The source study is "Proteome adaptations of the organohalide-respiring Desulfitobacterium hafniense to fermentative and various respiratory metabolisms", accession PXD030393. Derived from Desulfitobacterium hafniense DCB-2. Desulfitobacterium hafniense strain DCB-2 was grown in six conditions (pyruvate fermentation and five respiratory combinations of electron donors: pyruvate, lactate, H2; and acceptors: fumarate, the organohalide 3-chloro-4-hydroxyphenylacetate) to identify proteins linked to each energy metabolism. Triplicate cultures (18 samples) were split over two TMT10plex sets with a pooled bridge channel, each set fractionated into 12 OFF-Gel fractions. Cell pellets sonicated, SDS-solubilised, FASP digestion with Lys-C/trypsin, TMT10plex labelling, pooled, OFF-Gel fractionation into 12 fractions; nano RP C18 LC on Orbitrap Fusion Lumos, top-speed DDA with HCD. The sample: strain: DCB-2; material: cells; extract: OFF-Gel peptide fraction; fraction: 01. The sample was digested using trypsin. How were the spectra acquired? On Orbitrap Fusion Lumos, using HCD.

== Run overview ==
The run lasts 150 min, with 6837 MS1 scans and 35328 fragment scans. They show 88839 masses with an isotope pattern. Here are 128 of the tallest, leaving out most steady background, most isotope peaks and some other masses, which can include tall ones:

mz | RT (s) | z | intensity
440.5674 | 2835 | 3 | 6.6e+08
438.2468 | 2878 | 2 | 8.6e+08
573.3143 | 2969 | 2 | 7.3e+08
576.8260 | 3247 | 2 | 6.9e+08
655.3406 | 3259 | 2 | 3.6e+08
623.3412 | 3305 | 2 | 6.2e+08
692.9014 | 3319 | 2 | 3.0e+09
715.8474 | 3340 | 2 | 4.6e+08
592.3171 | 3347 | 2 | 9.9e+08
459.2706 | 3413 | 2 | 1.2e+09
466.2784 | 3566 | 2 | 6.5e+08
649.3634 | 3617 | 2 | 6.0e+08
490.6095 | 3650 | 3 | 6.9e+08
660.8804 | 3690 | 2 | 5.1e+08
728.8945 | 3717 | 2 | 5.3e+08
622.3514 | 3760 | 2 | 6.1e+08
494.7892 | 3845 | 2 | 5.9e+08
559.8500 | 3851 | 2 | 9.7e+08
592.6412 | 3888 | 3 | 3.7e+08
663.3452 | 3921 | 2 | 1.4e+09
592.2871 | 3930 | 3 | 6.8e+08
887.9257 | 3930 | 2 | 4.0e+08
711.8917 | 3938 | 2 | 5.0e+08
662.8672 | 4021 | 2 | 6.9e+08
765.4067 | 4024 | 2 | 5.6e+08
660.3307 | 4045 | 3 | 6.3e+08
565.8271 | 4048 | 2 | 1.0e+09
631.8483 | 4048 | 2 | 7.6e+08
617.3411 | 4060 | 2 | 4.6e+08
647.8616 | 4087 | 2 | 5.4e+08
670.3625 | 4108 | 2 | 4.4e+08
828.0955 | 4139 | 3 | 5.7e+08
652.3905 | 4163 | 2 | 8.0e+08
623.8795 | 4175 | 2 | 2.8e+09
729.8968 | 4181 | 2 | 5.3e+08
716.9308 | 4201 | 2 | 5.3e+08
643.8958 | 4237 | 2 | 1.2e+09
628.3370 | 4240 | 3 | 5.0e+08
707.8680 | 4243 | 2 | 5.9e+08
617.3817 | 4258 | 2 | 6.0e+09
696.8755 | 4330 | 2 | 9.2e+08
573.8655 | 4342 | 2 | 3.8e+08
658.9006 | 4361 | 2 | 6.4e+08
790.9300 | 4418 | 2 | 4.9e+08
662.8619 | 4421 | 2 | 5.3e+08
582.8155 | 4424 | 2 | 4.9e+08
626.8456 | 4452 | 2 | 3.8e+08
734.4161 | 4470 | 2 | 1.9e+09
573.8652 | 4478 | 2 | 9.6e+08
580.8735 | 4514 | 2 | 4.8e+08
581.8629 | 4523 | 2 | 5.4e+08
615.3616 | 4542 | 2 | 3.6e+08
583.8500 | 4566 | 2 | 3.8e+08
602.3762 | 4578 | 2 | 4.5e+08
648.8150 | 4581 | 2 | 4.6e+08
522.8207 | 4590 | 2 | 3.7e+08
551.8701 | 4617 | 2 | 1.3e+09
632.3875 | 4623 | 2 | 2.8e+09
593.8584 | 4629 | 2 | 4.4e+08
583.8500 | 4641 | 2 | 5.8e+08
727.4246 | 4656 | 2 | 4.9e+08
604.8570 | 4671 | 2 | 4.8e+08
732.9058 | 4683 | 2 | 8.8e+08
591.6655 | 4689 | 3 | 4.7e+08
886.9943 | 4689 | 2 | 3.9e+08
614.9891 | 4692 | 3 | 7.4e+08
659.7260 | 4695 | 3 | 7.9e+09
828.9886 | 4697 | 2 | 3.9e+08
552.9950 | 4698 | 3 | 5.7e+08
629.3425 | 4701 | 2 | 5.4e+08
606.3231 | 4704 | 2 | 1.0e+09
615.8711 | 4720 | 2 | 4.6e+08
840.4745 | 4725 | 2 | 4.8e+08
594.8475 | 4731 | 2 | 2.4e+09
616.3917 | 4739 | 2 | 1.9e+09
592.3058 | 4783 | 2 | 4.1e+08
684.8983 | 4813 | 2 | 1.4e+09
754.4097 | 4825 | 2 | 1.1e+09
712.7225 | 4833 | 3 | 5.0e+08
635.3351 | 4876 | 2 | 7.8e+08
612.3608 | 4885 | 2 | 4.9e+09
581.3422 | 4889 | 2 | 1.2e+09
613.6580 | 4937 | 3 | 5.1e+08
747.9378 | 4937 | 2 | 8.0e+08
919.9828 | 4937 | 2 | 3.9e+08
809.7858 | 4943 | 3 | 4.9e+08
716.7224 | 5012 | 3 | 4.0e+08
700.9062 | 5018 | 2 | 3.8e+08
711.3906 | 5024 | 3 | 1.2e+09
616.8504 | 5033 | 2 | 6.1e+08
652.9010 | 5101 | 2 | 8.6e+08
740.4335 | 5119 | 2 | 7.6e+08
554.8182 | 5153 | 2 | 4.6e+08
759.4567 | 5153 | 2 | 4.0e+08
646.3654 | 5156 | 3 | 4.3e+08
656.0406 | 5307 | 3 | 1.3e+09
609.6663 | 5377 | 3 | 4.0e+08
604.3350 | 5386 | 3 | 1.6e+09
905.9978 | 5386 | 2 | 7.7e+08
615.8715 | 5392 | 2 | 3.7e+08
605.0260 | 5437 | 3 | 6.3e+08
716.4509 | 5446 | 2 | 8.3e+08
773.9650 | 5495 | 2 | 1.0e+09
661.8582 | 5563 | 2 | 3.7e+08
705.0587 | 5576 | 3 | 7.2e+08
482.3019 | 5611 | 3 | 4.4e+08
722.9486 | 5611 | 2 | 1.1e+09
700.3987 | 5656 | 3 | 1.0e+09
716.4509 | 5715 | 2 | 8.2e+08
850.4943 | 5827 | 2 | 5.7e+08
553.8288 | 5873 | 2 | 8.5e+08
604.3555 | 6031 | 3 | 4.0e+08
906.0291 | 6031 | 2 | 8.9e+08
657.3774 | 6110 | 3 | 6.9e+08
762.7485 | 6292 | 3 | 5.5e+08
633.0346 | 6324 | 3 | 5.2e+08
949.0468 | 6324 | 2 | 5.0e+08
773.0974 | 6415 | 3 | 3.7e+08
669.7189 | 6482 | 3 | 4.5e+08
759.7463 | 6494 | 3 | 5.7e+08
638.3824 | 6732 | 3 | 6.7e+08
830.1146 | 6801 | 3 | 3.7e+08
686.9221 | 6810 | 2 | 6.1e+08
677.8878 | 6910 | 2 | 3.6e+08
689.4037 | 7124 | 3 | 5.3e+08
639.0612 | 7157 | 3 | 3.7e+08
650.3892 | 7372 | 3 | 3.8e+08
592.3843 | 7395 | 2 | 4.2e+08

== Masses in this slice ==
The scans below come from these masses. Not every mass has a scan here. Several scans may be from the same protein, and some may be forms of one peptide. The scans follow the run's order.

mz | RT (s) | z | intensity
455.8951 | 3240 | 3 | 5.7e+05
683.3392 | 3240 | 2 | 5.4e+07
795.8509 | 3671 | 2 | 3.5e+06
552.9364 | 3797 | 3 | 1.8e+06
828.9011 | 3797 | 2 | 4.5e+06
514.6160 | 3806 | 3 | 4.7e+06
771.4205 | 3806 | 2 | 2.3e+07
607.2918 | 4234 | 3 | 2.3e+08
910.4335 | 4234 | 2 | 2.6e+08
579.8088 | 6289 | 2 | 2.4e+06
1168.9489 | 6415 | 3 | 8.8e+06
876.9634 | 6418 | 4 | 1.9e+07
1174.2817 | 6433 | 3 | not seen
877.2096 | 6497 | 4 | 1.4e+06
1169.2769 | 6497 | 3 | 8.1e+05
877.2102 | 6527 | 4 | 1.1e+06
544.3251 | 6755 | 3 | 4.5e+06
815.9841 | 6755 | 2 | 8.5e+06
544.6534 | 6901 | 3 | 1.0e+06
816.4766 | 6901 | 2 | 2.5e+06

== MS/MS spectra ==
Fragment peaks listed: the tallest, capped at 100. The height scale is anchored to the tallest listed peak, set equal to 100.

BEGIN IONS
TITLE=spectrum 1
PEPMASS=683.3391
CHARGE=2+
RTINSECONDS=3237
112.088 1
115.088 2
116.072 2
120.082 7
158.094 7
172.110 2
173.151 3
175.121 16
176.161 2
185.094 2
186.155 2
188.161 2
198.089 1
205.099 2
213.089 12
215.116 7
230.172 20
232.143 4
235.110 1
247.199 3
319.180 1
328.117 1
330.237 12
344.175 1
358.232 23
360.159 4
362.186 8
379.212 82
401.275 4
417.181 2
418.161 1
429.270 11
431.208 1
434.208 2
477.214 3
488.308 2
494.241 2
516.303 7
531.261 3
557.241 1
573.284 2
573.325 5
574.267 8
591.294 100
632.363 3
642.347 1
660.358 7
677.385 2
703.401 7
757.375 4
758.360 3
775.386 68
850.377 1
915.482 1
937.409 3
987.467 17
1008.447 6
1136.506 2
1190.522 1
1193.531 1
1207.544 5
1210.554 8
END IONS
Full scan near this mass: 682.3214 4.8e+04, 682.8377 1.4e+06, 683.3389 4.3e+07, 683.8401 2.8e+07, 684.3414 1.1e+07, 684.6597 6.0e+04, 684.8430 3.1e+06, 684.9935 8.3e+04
Call: [TMT6plex]-QASGSDPDFGR
Est. probability: 0.99
Next best: none found
Ion assignments:
112.088 immonium R-NH3
120.082 immonium F
158.094 y1-NH3
175.121 y1
185.094 DP-CO internal
205.099 FG internal
213.089 DP internal
215.116 y2-NH3
230.172 tag ion
232.143 y2
328.117 DPD internal
330.237 a1
358.232 b1
360.159 PDF internal
362.186 y3-NH3
379.212 y3
401.275 a2
417.181 y8-NH3++
429.270 b2
477.214 y4-NH3
488.308 a3
494.241 y4
516.303 b3
573.284 y5-H2O
573.325 b4
574.267 y5-NH3
591.294 y5
632.363 a5
642.347 b5-H2O
660.358 b5
757.375 b6-H2O
758.360 b6-NH3
775.386 b6
850.377 y8
937.409 y9
987.467 b8
1008.447 y10

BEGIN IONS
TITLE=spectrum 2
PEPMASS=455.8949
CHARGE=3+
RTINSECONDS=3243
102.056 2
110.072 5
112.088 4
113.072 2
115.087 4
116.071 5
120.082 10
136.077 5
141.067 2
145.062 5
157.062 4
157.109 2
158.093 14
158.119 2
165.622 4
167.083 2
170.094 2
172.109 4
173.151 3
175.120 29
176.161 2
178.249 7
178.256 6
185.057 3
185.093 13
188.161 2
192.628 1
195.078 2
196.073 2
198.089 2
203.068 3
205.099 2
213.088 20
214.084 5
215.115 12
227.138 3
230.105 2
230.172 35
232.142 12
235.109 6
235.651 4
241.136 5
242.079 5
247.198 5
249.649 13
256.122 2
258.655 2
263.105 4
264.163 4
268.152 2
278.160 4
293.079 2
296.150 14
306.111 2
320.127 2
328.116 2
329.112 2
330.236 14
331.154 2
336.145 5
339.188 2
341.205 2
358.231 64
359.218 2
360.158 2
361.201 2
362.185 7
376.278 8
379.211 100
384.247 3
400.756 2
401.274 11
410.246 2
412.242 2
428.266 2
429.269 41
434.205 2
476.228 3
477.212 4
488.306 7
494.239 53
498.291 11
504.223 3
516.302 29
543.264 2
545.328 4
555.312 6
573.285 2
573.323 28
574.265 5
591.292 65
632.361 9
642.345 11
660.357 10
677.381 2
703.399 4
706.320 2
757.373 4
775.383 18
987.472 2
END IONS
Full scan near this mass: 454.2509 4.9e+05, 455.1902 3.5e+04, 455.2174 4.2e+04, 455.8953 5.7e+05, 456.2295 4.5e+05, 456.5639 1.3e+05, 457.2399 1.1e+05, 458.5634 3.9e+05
Same neutral mass as scan 1, in a different charge state and at about the same time. The peaks in common include scan 1's b5, b6, b8, y1, y2, y3, y4 and y5.
Call: [TMT6plex]-QASGSDPDFGR
Est. probability: 0.99
Next best: none found
Ion assignments:
112.088 immonium R-NH3
120.082 immonium F
145.062 SG internal
157.109 y1-H2O
158.093 y1-NH3
175.120 y1
185.057 SD-H2O internal
185.093 DP-CO internal
203.068 SD internal
205.099 FG internal
213.088 DP internal
215.115 y2-NH3
230.172 tag ion
232.142 y2
235.109 DF-CO internal
263.105 DF internal
296.150 y5++
320.127 DFG internal
328.116 DPD internal
330.236 a1
358.231 b1
360.158 PDF internal
361.201 y3-H2O
362.185 y3-NH3
379.211 y3
401.274 a2
412.242 b2-NH3
429.269 b2
476.228 y4-H2O
477.212 y4-NH3
488.306 a3
494.239 y4
498.291 b3-H2O
516.302 b3
545.328 a4
555.312 b4-H2O
573.285 y5-H2O
573.323 b4
574.265 y5-NH3
591.292 y5
632.361 a5
642.345 b5-H2O
660.357 b5
706.320 y6
757.373 b6-H2O
775.383 b6
987.472 b8

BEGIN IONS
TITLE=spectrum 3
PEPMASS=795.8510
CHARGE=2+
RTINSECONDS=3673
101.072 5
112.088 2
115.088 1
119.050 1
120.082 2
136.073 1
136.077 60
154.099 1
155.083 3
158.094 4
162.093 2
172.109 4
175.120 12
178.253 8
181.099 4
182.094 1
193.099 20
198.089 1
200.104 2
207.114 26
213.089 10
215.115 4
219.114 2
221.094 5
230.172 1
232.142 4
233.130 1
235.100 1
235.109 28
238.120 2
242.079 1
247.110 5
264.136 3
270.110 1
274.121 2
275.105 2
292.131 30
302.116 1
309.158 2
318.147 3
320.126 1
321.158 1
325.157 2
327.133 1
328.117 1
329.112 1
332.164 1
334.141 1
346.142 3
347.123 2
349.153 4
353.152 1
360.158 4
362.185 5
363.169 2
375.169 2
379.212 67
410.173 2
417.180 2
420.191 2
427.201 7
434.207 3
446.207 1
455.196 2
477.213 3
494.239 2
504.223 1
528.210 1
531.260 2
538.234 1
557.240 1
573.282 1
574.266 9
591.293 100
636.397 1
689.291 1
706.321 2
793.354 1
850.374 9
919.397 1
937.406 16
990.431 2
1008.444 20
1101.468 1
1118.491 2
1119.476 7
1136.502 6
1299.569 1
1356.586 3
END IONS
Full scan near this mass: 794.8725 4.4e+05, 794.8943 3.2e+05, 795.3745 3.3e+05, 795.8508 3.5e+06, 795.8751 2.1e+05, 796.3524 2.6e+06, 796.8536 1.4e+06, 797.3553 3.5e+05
Compared with scan 1, this peptide measures about 225.02 Da heavier. Recurring here: that scan's y1, y2, y3, y4, y5, y8, y9 and y10.
Call: YAGYQASGSDPDFGR
Est. probability: 0.99
Next best: none found
Ion assignments:
101.072 immonium Q
112.088 immonium R-NH3
120.082 immonium F
136.077 immonium Y
158.094 y1-NH3
172.109 QA-CO internal
175.120 y1
193.099 GY-CO internal
200.104 QA internal
207.114 a2
213.089 DP internal
215.115 y2-NH3
221.094 GY internal
232.142 y2
235.109 b2
264.136 a3
274.121 b3-H2O
292.131 b3
320.126 DFG internal
328.117 DPD internal
347.123 SGSD internal
349.153 GYQ internal
360.158 PDF internal
362.185 y3-NH3
363.169 YQA internal
379.212 y3
417.180 y8-NH3++
420.191 AGYQ internal
427.201 a4
455.196 b4
477.213 y4-NH3
494.239 y4
573.282 y5-H2O
574.266 y5-NH3
591.293 y5
689.291 y6-NH3
706.321 y6
793.354 y7
850.374 y8
919.397 y9-H2O
937.406 y9
990.431 y10-H2O
1008.444 y10
1118.491 y11-H2O
1119.476 y11-NH3
1136.502 y11
1299.569 y12
1356.586 y13

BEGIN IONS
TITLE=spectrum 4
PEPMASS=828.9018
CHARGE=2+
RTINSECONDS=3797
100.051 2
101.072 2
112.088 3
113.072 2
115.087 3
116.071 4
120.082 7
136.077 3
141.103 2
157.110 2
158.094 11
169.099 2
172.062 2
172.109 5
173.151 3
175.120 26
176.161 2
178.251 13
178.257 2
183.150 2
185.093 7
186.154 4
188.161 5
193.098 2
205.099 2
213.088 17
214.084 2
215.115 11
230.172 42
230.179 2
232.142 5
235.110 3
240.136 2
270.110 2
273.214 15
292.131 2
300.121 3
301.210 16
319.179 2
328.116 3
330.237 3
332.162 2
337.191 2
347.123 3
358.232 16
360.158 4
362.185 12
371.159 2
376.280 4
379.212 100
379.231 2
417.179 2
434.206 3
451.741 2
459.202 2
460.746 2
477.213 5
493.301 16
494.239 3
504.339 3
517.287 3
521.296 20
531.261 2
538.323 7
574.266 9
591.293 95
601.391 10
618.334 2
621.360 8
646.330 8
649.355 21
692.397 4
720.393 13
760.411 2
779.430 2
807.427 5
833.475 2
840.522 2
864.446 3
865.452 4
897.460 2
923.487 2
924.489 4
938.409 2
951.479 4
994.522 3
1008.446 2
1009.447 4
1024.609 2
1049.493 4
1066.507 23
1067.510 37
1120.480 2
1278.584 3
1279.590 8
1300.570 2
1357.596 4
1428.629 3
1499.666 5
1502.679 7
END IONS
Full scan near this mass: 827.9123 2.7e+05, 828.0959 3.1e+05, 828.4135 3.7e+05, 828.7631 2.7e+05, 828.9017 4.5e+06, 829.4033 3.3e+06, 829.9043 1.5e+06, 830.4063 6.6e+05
Compared with scan 3, the neutral mass is about 66.10 Da heavier. Shared peaks include that scan's y1, y2, y3, y4, y5 and y10. Moved by the same mass: that scan's b2 to 301.210 (b1 here), b3 to 358.232 (b2 here), b4 to 521.296 (b3 here).
Call: [TMT6plex]-AGYQASGSDPDFGR
Est. probability: 0.99
Next best: none found
Ion assignments:
101.072 immonium Q
112.088 immonium R-NH3
120.082 immonium F
136.077 immonium Y
157.110 y1-H2O
158.094 y1-NH3
175.120 y1
185.093 DP-CO internal
205.099 FG internal
213.088 DP internal
215.115 y2-NH3
230.172 tag ion
232.142 y2
273.214 a1
292.131 YQ internal
300.121 SDP internal
301.210 b1
328.116 DPD internal
330.237 a2
347.123 SGSD internal
358.232 b2
360.158 PDF internal
362.185 y3-NH3
379.212 y3
417.179 y8-NH3++
477.213 y4-NH3
493.301 a3
494.239 y4
521.296 b3
574.266 y5-NH3
591.293 y5
621.360 a4
649.355 b4
692.397 a5
720.393 b5
779.430 a6
807.427 b6
864.446 b7
865.452 b7 isotope
923.487 a8
951.479 b8
1008.446 y10
1066.507 b9
1278.584 b11

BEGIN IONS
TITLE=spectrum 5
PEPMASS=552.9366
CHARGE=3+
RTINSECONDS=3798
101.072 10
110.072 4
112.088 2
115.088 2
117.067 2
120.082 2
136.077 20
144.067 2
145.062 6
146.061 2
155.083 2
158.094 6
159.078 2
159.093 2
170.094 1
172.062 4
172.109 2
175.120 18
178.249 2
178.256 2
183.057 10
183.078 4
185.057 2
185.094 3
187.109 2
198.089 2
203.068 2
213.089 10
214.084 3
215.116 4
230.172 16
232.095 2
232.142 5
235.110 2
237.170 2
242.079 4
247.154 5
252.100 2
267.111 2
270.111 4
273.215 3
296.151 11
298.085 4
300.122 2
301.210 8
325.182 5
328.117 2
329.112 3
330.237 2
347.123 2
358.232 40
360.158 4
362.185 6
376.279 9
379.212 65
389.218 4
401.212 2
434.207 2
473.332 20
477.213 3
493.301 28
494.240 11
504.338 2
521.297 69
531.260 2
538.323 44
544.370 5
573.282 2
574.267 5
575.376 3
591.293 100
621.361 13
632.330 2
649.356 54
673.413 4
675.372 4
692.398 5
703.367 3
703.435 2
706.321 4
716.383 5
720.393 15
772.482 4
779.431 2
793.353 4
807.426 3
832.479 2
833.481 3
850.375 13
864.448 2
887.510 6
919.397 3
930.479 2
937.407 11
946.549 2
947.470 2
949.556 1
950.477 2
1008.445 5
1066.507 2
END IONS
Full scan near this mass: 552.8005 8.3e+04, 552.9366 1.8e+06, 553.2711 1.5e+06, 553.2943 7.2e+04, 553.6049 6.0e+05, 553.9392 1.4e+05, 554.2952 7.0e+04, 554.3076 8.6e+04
The same neutral mass as scan 4, at another charge and at about the same time. The peaks in common include that scan's b7, b9, y1, y2, y3, y4, y5 and y10.
Call: [TMT6plex]-AGYQASGSDPDFGR
Est. probability: 0.99
Next best: none found
Ion assignments:
101.072 immonium Q
112.088 immonium R-NH3
117.067 SG-CO internal
120.082 immonium F
136.077 immonium Y
145.062 SG internal
158.094 y1-NH3
159.078 AS internal
175.120 y1
185.057 SD-H2O internal
185.094 DP-CO internal
203.068 SD internal
213.089 DP internal
214.084 SGS-H2O internal
215.116 y2-NH3
230.172 tag ion
232.095 SGS internal
232.142 y2
273.215 a1
296.151 y5++
300.122 SDP internal
301.210 b1
328.117 DPD internal
330.237 a2
347.123 SGSD internal
358.232 b2
360.158 PDF internal
362.185 y3-NH3
379.212 y3
477.213 y4-NH3
493.301 a3
494.240 y4
521.297 b3
573.282 y5-H2O
574.267 y5-NH3
591.293 y5
621.361 a4
632.330 b4-NH3
649.356 b4
692.398 a5
703.367 b5-NH3
706.321 y6
720.393 b5
779.431 a6
793.353 y7
807.426 b6
850.375 y8
864.448 b7
919.397 y9-H2O
937.407 y9
1008.445 y10
1066.507 b9

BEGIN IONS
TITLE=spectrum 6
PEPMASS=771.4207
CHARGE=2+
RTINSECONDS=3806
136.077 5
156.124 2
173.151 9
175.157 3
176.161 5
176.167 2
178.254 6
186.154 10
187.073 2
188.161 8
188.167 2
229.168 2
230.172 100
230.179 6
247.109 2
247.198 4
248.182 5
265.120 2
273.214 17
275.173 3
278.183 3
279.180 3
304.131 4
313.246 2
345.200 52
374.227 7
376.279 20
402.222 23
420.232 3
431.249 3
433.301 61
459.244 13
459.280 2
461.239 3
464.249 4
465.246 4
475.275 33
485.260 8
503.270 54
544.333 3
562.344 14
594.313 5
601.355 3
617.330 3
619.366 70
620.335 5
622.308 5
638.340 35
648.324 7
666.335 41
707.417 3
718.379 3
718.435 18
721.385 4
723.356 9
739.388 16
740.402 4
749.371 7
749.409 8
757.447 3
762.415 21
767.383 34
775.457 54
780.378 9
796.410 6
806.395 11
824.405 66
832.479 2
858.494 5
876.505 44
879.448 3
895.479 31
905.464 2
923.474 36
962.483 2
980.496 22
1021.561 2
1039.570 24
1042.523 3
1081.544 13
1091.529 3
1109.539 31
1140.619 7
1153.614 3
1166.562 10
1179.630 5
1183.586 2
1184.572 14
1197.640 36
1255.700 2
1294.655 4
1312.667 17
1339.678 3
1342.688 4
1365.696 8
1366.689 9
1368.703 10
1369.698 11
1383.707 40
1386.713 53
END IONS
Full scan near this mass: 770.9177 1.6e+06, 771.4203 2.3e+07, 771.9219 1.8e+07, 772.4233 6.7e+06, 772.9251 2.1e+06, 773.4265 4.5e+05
Call: [TMT6plex]-DGTYTGVGQ[Deamidated]GK[TMT6plex]
Est. probability: 0.99
Next best: none found
Ion assignments:
136.077 immonium Y
187.073 GQ[Deamidated] internal
230.172 tag ion
247.109 TY-H2O internal
265.120 TY internal
345.200 b1
374.227 a2
376.279 y1
402.222 b2
433.301 y2
475.275 a3
485.260 b3-H2O
503.270 b3
544.333 y3-H2O
562.344 y3
601.355 y4-H2O
619.366 y4
638.340 a4
648.324 b4-H2O
666.335 b4
718.435 y5
739.388 a5
749.371 b5-H2O
762.415 parent-H2O++
767.383 b5
775.457 y6
796.410 a6
806.395 b6-H2O
824.405 b6
858.494 y7-H2O
876.505 y7
895.479 a7
905.464 b7-H2O
923.474 b7
962.483 b8-H2O
980.496 b8
1021.561 y8-H2O
1039.570 y8
1081.544 a9
1091.529 b9-H2O
1109.539 b9
1140.619 y9
1166.562 b10
1179.630 y10-H2O
1197.640 y10

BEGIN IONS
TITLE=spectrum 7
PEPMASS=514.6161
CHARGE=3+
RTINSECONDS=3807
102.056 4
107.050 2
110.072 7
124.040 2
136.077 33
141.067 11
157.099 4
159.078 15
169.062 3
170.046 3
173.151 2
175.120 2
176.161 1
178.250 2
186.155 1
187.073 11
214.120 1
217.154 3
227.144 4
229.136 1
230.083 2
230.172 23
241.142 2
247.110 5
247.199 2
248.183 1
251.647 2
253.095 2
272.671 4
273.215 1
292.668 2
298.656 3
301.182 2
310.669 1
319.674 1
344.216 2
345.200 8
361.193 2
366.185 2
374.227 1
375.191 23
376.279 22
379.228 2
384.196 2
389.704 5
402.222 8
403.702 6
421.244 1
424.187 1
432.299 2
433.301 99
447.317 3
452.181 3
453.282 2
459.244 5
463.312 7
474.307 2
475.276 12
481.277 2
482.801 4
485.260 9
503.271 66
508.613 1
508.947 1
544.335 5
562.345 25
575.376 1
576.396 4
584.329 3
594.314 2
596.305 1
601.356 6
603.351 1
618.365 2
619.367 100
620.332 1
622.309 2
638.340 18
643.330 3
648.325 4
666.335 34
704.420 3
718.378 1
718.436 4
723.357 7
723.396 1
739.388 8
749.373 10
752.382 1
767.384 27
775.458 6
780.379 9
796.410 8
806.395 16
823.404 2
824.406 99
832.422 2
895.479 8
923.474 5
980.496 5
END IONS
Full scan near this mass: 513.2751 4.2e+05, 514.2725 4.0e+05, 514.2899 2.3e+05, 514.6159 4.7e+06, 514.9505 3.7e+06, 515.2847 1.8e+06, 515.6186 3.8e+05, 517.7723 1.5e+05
Same neutral mass as scan 6, in a different charge state and at about the same time. Shared peaks include that scan's b7, b8, y1, y2, y3, y4, y5 and y6.
Call: [TMT6plex]-DGTYTGVGQ[Deamidated]GK[TMT6plex]
Est. probability: 0.99
Next best: none found
Ion assignments:
136.077 immonium Y
141.067 GT-H2O internal
157.099 GV internal
159.078 GT internal
187.073 GQ[Deamidated] internal
214.120 GVG internal
217.154 y2++
230.172 tag ion
345.200 b1
374.227 a2
376.279 y1
402.222 b2
433.301 y2
475.276 a3
485.260 b3-H2O
503.271 b3
508.613 parent-H2O+++
508.947 parent-H2O+++ isotope
544.335 y3-H2O
562.345 y3
601.356 y4-H2O
619.367 y4
638.340 a4
648.325 b4-H2O
666.335 b4
718.436 y5
739.388 a5
749.373 b5-H2O
767.384 b5
775.458 y6
796.410 a6
806.395 b6-H2O
824.406 b6
895.479 a7
923.474 b7
980.496 b8

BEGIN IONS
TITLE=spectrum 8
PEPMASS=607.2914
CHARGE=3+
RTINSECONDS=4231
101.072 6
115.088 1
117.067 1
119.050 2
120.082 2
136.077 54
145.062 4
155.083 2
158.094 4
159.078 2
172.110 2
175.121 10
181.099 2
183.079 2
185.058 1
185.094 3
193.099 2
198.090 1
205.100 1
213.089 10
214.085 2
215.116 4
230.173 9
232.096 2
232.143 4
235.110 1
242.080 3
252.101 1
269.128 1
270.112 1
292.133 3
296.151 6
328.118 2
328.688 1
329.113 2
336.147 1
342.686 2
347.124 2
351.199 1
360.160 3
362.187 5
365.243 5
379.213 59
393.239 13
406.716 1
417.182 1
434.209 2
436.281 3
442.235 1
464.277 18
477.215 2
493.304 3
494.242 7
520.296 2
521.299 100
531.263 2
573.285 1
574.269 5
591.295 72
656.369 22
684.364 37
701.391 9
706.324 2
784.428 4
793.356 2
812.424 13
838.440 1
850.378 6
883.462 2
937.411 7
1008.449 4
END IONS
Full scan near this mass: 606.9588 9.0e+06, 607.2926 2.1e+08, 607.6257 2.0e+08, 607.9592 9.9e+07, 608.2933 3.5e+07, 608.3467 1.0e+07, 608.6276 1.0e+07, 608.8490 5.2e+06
Relative to scan 3, this peptide measures about 229.16 Da heavier. The peaks in common include that scan's y3, y4, y5, y6, y7, y8, y9 and y10. Moved by the same mass: scan 3's b2 to 464.277, b3 to 521.299, b4 to 684.364.
Call: [TMT6plex]-YAGYQASGSDPDFGR
Est. probability: 0.99
Next best: none found
Ion assignments:
101.072 immonium Q
117.067 SG-CO internal
120.082 immonium F
136.077 immonium Y
145.062 SG internal
158.094 y1-NH3
159.078 AS internal
175.121 y1
185.094 DP-CO internal
205.100 FG internal
213.089 DP internal
214.085 SGS-H2O internal
215.116 y2-NH3
230.173 tag ion
232.096 SGS internal
232.143 y2
292.133 YQ internal
296.151 y5++
328.118 DPD internal
347.124 SGSD internal
360.160 PDF internal
362.187 y3-NH3
365.243 a1
379.213 y3
393.239 b1
417.182 y8-NH3++
436.281 a2
464.277 b2
477.215 y4-NH3
493.304 a3
494.242 y4
521.299 b3
573.285 y5-H2O
574.269 y5-NH3
591.295 y5
656.369 a4
684.364 b4
706.324 y6
784.428 a5
793.356 y7
812.424 b5
850.378 y8
883.462 b6
937.411 y9
1008.449 y10

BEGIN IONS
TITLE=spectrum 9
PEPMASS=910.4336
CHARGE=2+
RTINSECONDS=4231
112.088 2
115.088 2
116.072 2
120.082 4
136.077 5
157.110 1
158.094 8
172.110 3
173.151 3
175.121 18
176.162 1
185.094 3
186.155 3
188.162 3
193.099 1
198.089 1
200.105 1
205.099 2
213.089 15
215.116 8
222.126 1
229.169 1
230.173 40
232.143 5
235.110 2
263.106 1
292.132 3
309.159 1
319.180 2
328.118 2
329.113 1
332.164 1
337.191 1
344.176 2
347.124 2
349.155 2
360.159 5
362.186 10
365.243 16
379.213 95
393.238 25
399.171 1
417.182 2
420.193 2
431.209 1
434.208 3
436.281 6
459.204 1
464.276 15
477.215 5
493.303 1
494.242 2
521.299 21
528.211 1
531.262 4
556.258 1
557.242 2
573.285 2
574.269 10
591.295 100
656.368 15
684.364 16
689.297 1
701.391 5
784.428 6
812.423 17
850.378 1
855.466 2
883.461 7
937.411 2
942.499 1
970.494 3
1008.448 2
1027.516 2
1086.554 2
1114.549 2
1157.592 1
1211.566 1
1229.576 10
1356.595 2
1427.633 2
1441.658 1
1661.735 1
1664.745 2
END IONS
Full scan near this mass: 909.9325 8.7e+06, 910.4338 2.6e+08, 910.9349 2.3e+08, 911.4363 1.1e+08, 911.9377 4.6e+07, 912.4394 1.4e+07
Same neutral mass as scan 8, in a different charge state and at about the same time. Recurring here: that scan's y1, y2, y3, y4, y5, y8, y9 and y10.
Call: [TMT6plex]-YAGYQASGSDPDFGR
Est. probability: 0.99
Next best: none found
Ion assignments:
112.088 immonium R-NH3
120.082 immonium F
136.077 immonium Y
157.110 y1-H2O
158.094 y1-NH3
172.110 QA-CO internal
175.121 y1
185.094 DP-CO internal
200.105 QA internal
205.099 FG internal
213.089 DP internal
215.116 y2-NH3
230.173 tag ion
232.143 y2
235.110 DF-CO internal
263.106 DF internal
292.132 YQ internal
328.118 DPD internal
347.124 SGSD internal
349.155 GYQ internal
360.159 PDF internal
362.186 y3-NH3
365.243 a1
379.213 y3
393.238 b1
417.182 y8-NH3++
420.193 AGYQ internal
436.281 a2
464.276 b2
477.215 y4-NH3
493.303 a3
494.242 y4
521.299 b3
573.285 y5-H2O
574.269 y5-NH3
591.295 y5
656.368 a4
684.364 b4
689.297 y6-NH3
784.428 a5
812.423 b5
850.378 y8
855.466 a6
883.461 b6
937.411 y9
942.499 a7
970.494 b7
1008.448 y10
1027.516 b8
1086.554 a9
1114.549 b9
1211.566 b10-H2O
1229.576 b10
1356.595 y13
1427.633 y14
1441.658 b12

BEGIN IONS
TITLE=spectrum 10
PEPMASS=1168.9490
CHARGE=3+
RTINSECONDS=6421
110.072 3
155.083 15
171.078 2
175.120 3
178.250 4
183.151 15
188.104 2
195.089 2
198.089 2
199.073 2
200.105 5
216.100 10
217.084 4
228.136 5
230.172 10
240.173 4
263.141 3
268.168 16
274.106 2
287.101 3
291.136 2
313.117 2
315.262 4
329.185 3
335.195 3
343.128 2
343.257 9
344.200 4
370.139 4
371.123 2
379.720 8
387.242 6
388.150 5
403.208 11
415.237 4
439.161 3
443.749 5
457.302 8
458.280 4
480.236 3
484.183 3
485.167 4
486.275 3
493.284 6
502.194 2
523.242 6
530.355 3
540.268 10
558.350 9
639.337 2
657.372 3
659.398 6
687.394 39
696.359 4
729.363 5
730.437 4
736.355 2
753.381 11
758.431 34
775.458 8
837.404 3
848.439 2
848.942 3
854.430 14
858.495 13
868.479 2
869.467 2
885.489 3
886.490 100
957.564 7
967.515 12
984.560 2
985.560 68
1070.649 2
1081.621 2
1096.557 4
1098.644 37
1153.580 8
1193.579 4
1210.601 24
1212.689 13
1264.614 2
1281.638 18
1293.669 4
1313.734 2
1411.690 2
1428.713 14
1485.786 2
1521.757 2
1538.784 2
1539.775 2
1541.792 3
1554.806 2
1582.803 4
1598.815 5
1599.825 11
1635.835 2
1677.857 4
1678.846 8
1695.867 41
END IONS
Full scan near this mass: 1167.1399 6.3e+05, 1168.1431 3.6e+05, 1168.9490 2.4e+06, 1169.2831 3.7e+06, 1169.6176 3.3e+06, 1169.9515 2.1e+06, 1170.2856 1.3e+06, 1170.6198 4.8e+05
Call: [TMT6plex]-INTEAQVLNTDGNPIPGLFAGGEITGGVHGGNR
Est. probability: 0.99
Next best: none found
Ion assignments:
110.072 immonium H
155.083 PG internal
175.120 y1
188.104 NT-CO internal
195.089 HG internal
198.089 NT-H2O internal
199.073 TD-H2O internal
200.105 AQ internal
216.100 NT internal
217.084 TD internal
228.136 QV internal
230.172 tag ion
268.168 IPG internal
274.106 TDG internal
287.101 DGN internal
315.262 a1
329.185 LNT internal
343.257 b1
388.150 NTDG internal
403.208 y4
415.237 PGLF internal
457.302 b2
486.275 PGLFA internal
523.242 y5-NH3
530.355 a3
540.268 y5
558.350 b3
639.337 y6
659.398 a4
687.394 b4
696.359 y7
730.437 a5
736.355 y8-NH3
753.381 y8
758.431 b5
837.404 y9-NH3
848.439 y18++
848.942 y18++ isotope
854.430 y9
858.495 a6
868.479 b6-H2O
869.467 b6-NH3
886.490 b6
957.564 a7
967.515 y10
985.560 b7
1070.649 a8
1081.621 b8-NH3
1096.557 y11
1098.644 b8
1153.580 y12
1193.579 y13-NH3
1210.601 y13
1212.689 b9
1264.614 y14-NH3
1281.638 y14
1313.734 b10
1411.690 y15-NH3
1428.713 y15
1485.786 b12
1541.792 y16
1582.803 b13-NH3
1598.815 y17
1599.825 b13
1677.857 y18-H2O
1695.867 y18

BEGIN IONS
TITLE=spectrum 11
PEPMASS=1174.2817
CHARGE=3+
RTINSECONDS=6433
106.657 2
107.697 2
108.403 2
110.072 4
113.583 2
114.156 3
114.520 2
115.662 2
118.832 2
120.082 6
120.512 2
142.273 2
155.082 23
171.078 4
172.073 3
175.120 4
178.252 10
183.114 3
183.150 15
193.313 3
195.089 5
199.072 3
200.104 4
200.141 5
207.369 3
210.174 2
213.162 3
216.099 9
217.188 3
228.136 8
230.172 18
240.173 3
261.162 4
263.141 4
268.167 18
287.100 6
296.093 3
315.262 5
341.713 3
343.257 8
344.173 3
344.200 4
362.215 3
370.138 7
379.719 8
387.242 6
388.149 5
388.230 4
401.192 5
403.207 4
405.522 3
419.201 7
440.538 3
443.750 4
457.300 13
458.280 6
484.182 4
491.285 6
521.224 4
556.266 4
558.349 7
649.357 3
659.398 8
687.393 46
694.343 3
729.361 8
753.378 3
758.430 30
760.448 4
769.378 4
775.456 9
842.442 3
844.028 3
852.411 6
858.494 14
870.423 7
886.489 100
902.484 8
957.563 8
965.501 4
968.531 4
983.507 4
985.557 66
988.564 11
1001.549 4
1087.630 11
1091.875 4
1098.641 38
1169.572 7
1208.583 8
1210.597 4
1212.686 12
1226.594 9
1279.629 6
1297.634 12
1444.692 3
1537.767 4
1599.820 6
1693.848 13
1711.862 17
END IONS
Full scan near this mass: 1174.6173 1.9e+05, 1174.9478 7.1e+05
Compared with scan 10, the neutral mass is about 16.00 Da heavier. The peaks in common include scan 10's b5, b6, b7, b8, b9, b13, y1 and y4. Moved by the same mass: that scan's y5 to 556.266, y8 to 769.378, y9 to 870.423, y10 to 983.507, y12 to 1169.572.
Call: [TMT6plex]-INTEAQVLNTDGNPIPGLFAGGEITGGVH[Oxidation]GGNR
Est. probability: 0.65
Next best: none found
Ion assignments:
110.072 immonium H
120.082 immonium F
155.082 PG internal
172.073 GN internal
175.120 y1
200.104 AQ internal
200.141 QV-CO internal
213.162 VL internal
216.099 NT internal
228.136 QV internal
230.172 tag ion
261.162 LF internal
268.167 IPG internal
287.100 DGN internal
315.262 a1
343.257 b1
388.149 NTDG internal
403.207 y4
457.300 b2
556.266 y5
558.349 b3
659.398 a4
687.393 b4
758.430 b5
769.378 y8
852.411 y9-H2O
858.494 a6
870.423 y9
886.489 b6
957.563 a7
965.501 y10-H2O
968.531 b7-NH3
983.507 y10
985.557 b7
1098.641 b8
1169.572 y12
1208.583 y13-H2O
1212.686 b9
1226.594 y13
1279.629 y14-H2O
1297.634 y14
1444.692 y15
1599.820 b13
1693.848 y18-H2O
1711.862 y18

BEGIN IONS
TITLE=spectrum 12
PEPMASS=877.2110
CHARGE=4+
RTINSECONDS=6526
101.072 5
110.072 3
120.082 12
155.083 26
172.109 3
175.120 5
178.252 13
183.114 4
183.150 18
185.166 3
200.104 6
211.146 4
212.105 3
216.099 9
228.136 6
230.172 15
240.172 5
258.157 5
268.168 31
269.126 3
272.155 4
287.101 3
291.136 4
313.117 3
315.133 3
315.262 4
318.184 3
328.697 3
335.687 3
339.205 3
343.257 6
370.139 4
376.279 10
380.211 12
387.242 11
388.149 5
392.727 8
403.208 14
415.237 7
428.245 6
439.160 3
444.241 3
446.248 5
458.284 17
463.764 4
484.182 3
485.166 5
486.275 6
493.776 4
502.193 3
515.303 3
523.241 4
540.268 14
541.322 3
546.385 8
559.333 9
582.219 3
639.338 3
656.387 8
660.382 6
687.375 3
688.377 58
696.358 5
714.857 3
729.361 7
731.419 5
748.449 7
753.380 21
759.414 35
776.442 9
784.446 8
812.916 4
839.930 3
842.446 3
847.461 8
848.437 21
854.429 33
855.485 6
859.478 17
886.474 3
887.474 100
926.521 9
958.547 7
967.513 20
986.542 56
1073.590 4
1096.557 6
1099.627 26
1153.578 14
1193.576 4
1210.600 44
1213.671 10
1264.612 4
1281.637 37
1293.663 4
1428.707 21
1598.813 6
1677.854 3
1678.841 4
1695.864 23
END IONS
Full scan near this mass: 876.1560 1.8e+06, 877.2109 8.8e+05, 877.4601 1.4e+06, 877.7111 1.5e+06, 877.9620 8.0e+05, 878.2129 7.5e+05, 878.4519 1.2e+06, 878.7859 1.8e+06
Compared with scan 10, this peptide measures about 0.99 Da heavier. Recurring here: scan 10's y11, y12, y13, y14, y15, y17, y18 and y18++. Moved by the same mass: scan 10's b2 to 458.284, b3 to 559.333, b4 to 688.377, b5 to 759.414, b6 to 887.474.
Call: [TMT6plex]-IN[Deamidated]TEAQVLNTDGNPIPGLFAGGEITGGVHGGNR
Est. probability: 0.99
Next best: none found
Ion assignments:
101.072 immonium Q
110.072 immonium H
120.082 immonium F
155.083 PG internal
172.109 AQ-CO internal
175.120 y1
183.150 PI-CO internal
200.104 AQ internal
211.146 PI internal
212.105 NP internal
216.099 NT internal
228.136 QV internal
230.172 tag ion
268.168 IPG internal
269.126 GNP internal
287.101 DGN internal
315.133 AGGE internal
315.262 a1
318.184 GLF internal
343.257 b1
388.149 NTDG internal
403.208 y4
415.237 PGLF internal
458.284 b2
486.275 PGLFA internal
523.241 y5-NH3
540.268 y5
541.322 b3-H2O
559.333 b3
639.338 y6
660.382 a4
688.377 b4
696.358 y7
714.857 y15++
731.419 a5
753.380 y8
759.414 b5
839.930 y18-NH3++
848.437 y18++
854.429 y9
859.478 a6
887.474 b6
958.547 a7
967.513 y10
986.542 b7
1096.557 y11
1099.627 b8
1153.578 y12
1193.576 y13-NH3
1210.600 y13
1213.671 b9
1264.612 y14-NH3
1281.637 y14
1428.707 y15
1598.813 y17
1677.854 y18-H2O
1678.841 y18-NH3
1695.864 y18

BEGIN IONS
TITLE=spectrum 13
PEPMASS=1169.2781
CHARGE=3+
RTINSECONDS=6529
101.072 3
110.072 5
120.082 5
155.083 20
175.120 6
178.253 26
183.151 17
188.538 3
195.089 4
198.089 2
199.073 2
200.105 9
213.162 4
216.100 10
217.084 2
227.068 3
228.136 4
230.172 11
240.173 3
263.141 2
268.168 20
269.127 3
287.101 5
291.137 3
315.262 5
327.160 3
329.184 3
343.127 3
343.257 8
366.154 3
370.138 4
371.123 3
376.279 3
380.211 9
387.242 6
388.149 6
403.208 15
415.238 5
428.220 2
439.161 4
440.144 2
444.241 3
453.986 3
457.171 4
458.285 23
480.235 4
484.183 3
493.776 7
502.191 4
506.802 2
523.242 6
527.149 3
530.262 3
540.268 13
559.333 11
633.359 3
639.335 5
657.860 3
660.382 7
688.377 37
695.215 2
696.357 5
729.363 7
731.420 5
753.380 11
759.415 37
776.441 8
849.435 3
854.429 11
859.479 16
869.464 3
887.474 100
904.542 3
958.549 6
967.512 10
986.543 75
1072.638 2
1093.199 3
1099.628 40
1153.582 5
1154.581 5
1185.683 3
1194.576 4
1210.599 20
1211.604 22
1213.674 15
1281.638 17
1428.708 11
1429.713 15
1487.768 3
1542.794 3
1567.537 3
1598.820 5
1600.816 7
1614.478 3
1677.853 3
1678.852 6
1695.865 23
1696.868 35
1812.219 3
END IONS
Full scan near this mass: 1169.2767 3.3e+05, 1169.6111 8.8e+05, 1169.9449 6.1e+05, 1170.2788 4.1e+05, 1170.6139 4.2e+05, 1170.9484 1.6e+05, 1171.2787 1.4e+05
Same neutral mass as scan 12, in a different charge state and at about the same time. Recurring here: scan 12's y9, y10, y12, y13, y14, y15, y17 and y18.
Call: [TMT6plex]-IN[Deamidated]TEAQVLNTDGNPIPGLFAGGEITGGVHGGNR
Est. probability: 0.99
Next best: none found
Ion assignments:
101.072 immonium Q
110.072 immonium H
120.082 immonium F
155.083 PG internal
175.120 y1
195.089 HG internal
198.089 NT-H2O internal
199.073 N[Deamidated]T-H2O internal
200.105 AQ internal
213.162 VL internal
216.100 NT internal
217.084 N[Deamidated]T internal
228.136 QV internal
230.172 tag ion
268.168 IPG internal
269.127 GNP internal
287.101 DGN internal
315.262 a1
329.184 LNT internal
343.257 b1
366.154 HGGN internal
388.149 NTDG internal
403.208 y4
415.238 PGLF internal
428.220 EAQV internal
458.285 b2
523.242 y5-NH3
540.268 y5
559.333 b3
639.335 y6
660.382 a4
688.377 b4
696.357 y7
731.420 a5
753.380 y8
759.415 b5
854.429 y9
859.479 a6
869.464 b6-H2O
887.474 b6
958.549 a7
967.512 y10
986.543 b7
1099.628 b8
1153.582 y12
1154.581 y12 isotope
1185.683 a9
1210.599 y13
1211.604 y13 isotope
1213.674 b9
1281.638 y14
1428.708 y15
1429.713 y15 isotope
1598.820 y17
1600.816 b13
1677.853 y18-H2O
1678.852 y18-NH3
1695.865 y18
1696.868 y18 isotope

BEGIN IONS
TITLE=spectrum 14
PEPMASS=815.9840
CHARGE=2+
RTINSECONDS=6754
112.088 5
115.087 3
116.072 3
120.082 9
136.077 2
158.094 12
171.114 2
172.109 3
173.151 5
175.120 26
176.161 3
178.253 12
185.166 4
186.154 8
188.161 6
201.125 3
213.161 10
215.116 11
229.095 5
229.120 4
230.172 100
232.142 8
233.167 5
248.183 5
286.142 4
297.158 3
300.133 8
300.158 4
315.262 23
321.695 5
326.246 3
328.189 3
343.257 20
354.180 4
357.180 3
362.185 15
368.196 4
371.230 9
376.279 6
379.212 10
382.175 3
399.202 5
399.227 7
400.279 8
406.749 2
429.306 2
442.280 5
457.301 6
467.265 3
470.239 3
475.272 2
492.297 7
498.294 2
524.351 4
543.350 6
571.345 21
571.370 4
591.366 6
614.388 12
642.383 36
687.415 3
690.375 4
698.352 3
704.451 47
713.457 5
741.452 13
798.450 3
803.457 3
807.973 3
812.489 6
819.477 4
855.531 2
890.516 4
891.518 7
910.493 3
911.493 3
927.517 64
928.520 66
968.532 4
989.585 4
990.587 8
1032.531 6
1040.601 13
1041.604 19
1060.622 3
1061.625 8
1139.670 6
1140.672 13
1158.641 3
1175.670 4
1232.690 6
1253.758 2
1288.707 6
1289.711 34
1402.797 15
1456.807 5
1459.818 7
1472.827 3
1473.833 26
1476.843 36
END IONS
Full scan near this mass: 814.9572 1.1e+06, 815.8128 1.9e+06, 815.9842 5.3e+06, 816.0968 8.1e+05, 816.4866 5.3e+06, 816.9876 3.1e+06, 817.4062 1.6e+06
Call: [TMT6plex]-LGGNAVADIVIFGR
Est. probability: 0.99
Next best: none found
Ion assignments:
112.088 immonium R-NH3
120.082 immonium F
158.094 y1-NH3
171.114 AV internal
175.120 y1
185.166 IV-CO internal
201.125 DI-CO internal
213.161 IV internal
215.116 y2-NH3
229.095 GGN internal
229.120 DI internal
230.172 tag ion
232.142 y2
286.142 VAD internal
300.133 GGNA internal
300.158 ADI internal
315.262 a1
326.246 IVI internal
328.189 DIV internal
343.257 b1
357.180 AVAD internal
362.185 y3-NH3
379.212 y3
399.227 VADI internal
400.279 b2
429.306 a3
457.301 b3
475.272 y4-NH3
492.297 y4
543.350 a4
571.345 b4
591.366 y5
614.388 a5
642.383 b5
704.451 y6
713.457 a6
741.452 b6
812.489 b7
819.477 y7
890.516 y8
910.493 b8-NH3
911.493 b8-NH3 isotope
927.517 b8
928.520 b8 isotope
989.585 y9
1040.601 b9
1060.622 y10
1139.670 b10
1288.707 y13

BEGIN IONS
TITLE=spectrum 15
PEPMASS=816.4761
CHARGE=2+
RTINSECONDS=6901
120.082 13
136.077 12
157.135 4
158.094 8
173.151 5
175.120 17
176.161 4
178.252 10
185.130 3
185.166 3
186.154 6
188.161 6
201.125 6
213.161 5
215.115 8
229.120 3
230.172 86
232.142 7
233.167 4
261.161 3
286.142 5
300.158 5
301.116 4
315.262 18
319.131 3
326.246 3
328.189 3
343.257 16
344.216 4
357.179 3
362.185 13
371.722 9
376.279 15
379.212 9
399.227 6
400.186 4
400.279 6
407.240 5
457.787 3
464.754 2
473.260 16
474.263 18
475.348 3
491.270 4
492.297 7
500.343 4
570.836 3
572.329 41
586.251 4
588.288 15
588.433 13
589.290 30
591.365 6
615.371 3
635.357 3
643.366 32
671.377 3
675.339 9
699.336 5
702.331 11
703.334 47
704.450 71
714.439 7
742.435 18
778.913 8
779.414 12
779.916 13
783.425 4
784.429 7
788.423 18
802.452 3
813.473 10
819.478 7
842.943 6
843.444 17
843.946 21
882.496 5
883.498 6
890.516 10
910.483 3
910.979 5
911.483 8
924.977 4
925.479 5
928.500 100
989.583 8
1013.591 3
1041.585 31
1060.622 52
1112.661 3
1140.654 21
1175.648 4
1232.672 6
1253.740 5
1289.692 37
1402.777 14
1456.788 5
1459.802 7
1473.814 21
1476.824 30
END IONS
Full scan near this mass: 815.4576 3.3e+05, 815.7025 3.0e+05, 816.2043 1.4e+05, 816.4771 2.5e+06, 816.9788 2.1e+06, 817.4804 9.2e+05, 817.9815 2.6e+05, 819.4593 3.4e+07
Against scan 14, the neutral mass is about 0.98 Da heavier. Recurring here: that scan's y3, y4, y5, y6, y7, y8, y9 and y10. Shifted by that mass: that scan's b4 to 572.329, b5 to 643.366, b6 to 742.435, b7 to 813.473, b8 to 928.500.
Call: [TMT6plex]-LGGN[Deamidated]AVADIVIFGR
Est. probability: 0.99
Next best: none found
Ion assignments:
120.082 immonium F
158.094 y1-NH3
175.120 y1
185.166 IV-CO internal
201.125 DI-CO internal
213.161 IV internal
215.115 y2-NH3
229.120 DI internal
230.172 tag ion
232.142 y2
233.167 IF-CO internal
261.161 IF internal
286.142 N[Deamidated]AV internal
300.158 ADI internal
301.116 GGN[Deamidated]A internal
315.262 a1
326.246 IVI internal
328.189 DIV internal
343.257 b1
357.179 N[Deamidated]AVA internal
362.185 y3-NH3
379.212 y3
399.227 VADI internal
400.279 b2
492.297 y4
572.329 b4
591.365 y5
615.371 a5
643.366 b5
704.450 y6
714.439 a6
742.435 b6
802.452 y7-NH3
813.473 b7
819.478 y7
890.516 y8
910.483 b8-H2O
928.500 b8
989.583 y9
1013.591 a9
1041.585 b9
1060.622 y10
1112.661 a10
1140.654 b10
1175.648 y11
1232.672 y12
1253.740 b11
1289.692 y13

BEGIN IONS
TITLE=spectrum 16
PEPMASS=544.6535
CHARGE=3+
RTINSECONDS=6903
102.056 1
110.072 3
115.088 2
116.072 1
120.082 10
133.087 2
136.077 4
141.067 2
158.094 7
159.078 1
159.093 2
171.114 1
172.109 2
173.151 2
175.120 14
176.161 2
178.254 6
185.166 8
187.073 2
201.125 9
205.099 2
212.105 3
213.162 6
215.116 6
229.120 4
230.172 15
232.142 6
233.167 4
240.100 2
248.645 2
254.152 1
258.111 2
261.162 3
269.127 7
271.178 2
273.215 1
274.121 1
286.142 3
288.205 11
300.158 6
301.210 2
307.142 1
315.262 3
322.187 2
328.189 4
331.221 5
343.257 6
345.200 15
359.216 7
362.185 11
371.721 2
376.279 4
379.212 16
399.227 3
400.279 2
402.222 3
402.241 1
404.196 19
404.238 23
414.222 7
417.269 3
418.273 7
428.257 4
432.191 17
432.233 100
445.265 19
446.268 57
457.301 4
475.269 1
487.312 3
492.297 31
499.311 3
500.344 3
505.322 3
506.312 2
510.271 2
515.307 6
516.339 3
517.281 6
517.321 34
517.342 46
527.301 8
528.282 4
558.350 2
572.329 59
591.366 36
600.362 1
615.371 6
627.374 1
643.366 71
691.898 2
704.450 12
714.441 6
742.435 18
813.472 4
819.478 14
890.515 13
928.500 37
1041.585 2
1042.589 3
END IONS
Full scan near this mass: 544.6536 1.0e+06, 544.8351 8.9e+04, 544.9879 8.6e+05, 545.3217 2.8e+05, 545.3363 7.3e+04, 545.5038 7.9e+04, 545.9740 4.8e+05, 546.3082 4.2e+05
Same neutral mass as scan 15, at another charge and at about the same time. The peaks in common include scan 15's y1, y2, y3, y4, y5, y6, y7 and y8.
Call: [TMT6plex]-LGGN[Deamidated]AVADIVIFGR
Est. probability: 0.99
Next best: none found
Ion assignments:
120.082 immonium F
158.094 y1-NH3
159.078 N[Deamidated]A-CO internal
171.114 AV internal
175.120 y1
185.166 IV-CO internal
187.073 N[Deamidated]A internal
201.125 DI-CO internal
205.099 FG internal
213.162 IV internal
215.116 y2-NH3
229.120 DI internal
230.172 tag ion
232.142 y2
233.167 IF-CO internal
261.162 IF internal
286.142 N[Deamidated]AV internal
300.158 ADI internal
315.262 a1
328.189 DIV internal
343.257 b1
362.185 y3-NH3
379.212 y3
399.227 VADI internal
400.279 b2
457.301 b3
475.269 y4-NH3
492.297 y4
572.329 b4
591.366 y5
615.371 a5
643.366 b5
704.450 y6
714.441 a6
742.435 b6
813.472 b7
819.478 y7
890.515 y8
928.500 b8
1041.585 b9
1042.589 b9 isotope

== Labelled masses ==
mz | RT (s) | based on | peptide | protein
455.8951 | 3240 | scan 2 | [TMT6plex]-QASGSDPDFGR | Urocanate reductase (B8FUP4)
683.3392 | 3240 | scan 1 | [TMT6plex]-QASGSDPDFGR | Urocanate reductase (B8FUP4)
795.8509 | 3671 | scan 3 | YAGYQASGSDPDFGR | Urocanate reductase (B8FUP4)
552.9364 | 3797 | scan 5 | [TMT6plex]-AGYQASGSDPDFGR | Urocanate reductase (B8FUP4)
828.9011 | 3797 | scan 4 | [TMT6plex]-AGYQASGSDPDFGR | Urocanate reductase (B8FUP4)
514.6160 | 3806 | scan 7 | [TMT6plex]-DGTYTGVGQ[Deamidated]GK[TMT6plex] | Urocanate reductase (B8FUP4)
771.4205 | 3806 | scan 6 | [TMT6plex]-DGTYTGVGQ[Deamidated]GK[TMT6plex] | Urocanate reductase (B8FUP4)
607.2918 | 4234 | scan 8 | [TMT6plex]-YAGYQASGSDPDFGR | Urocanate reductase (B8FUP4)
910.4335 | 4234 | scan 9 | [TMT6plex]-YAGYQASGSDPDFGR | Urocanate reductase (B8FUP4)
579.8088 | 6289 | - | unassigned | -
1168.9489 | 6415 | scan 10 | [TMT6plex]-INTEAQVLNTDGNPIPGLFAGGEITGGVHGGNR | Urocanate reductase (B8FUP4)
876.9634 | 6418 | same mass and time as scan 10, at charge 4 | [TMT6plex]-INTEAQVLNTDGNPIPGLFAGGEITGGVHGGNR | Urocanate reductase (B8FUP4)
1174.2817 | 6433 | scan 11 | [TMT6plex]-INTEAQVLNTDGNPIPGLFAGGEITGGVH[Oxidation]GGNR (uncertain) | Urocanate reductase (B8FUP4), if the peptide is right
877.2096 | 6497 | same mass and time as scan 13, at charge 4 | [TMT6plex]-IN[Deamidated]TEAQVLNTDGNPIPGLFAGGEITGGVHGGNR | Urocanate reductase (B8FUP4)
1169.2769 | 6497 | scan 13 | [TMT6plex]-IN[Deamidated]TEAQVLNTDGNPIPGLFAGGEITGGVHGGNR | Urocanate reductase (B8FUP4)
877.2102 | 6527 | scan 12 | [TMT6plex]-IN[Deamidated]TEAQVLNTDGNPIPGLFAGGEITGGVHGGNR | Urocanate reductase (B8FUP4)
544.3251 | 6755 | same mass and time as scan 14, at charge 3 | [TMT6plex]-LGGNAVADIVIFGR | Urocanate reductase (B8FUP4)
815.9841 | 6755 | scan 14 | [TMT6plex]-LGGNAVADIVIFGR | Urocanate reductase (B8FUP4)
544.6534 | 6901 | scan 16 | [TMT6plex]-LGGN[Deamidated]AVADIVIFGR | Urocanate reductase (B8FUP4)
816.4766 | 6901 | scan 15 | [TMT6plex]-LGGN[Deamidated]AVADIVIFGR | Urocanate reductase (B8FUP4)

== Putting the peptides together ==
- Scans 1, 2, 3, 4, 5, 6, 7, 8, 9, 10, 12, 13, 14, 15 and 16: 6 peptides of Urocanate reductase (Dhaf_4309, B8FUP4). These scans cover residues 384-398, 428-474 and 514-524 of its 598 residues. Scan 11 may belong here too.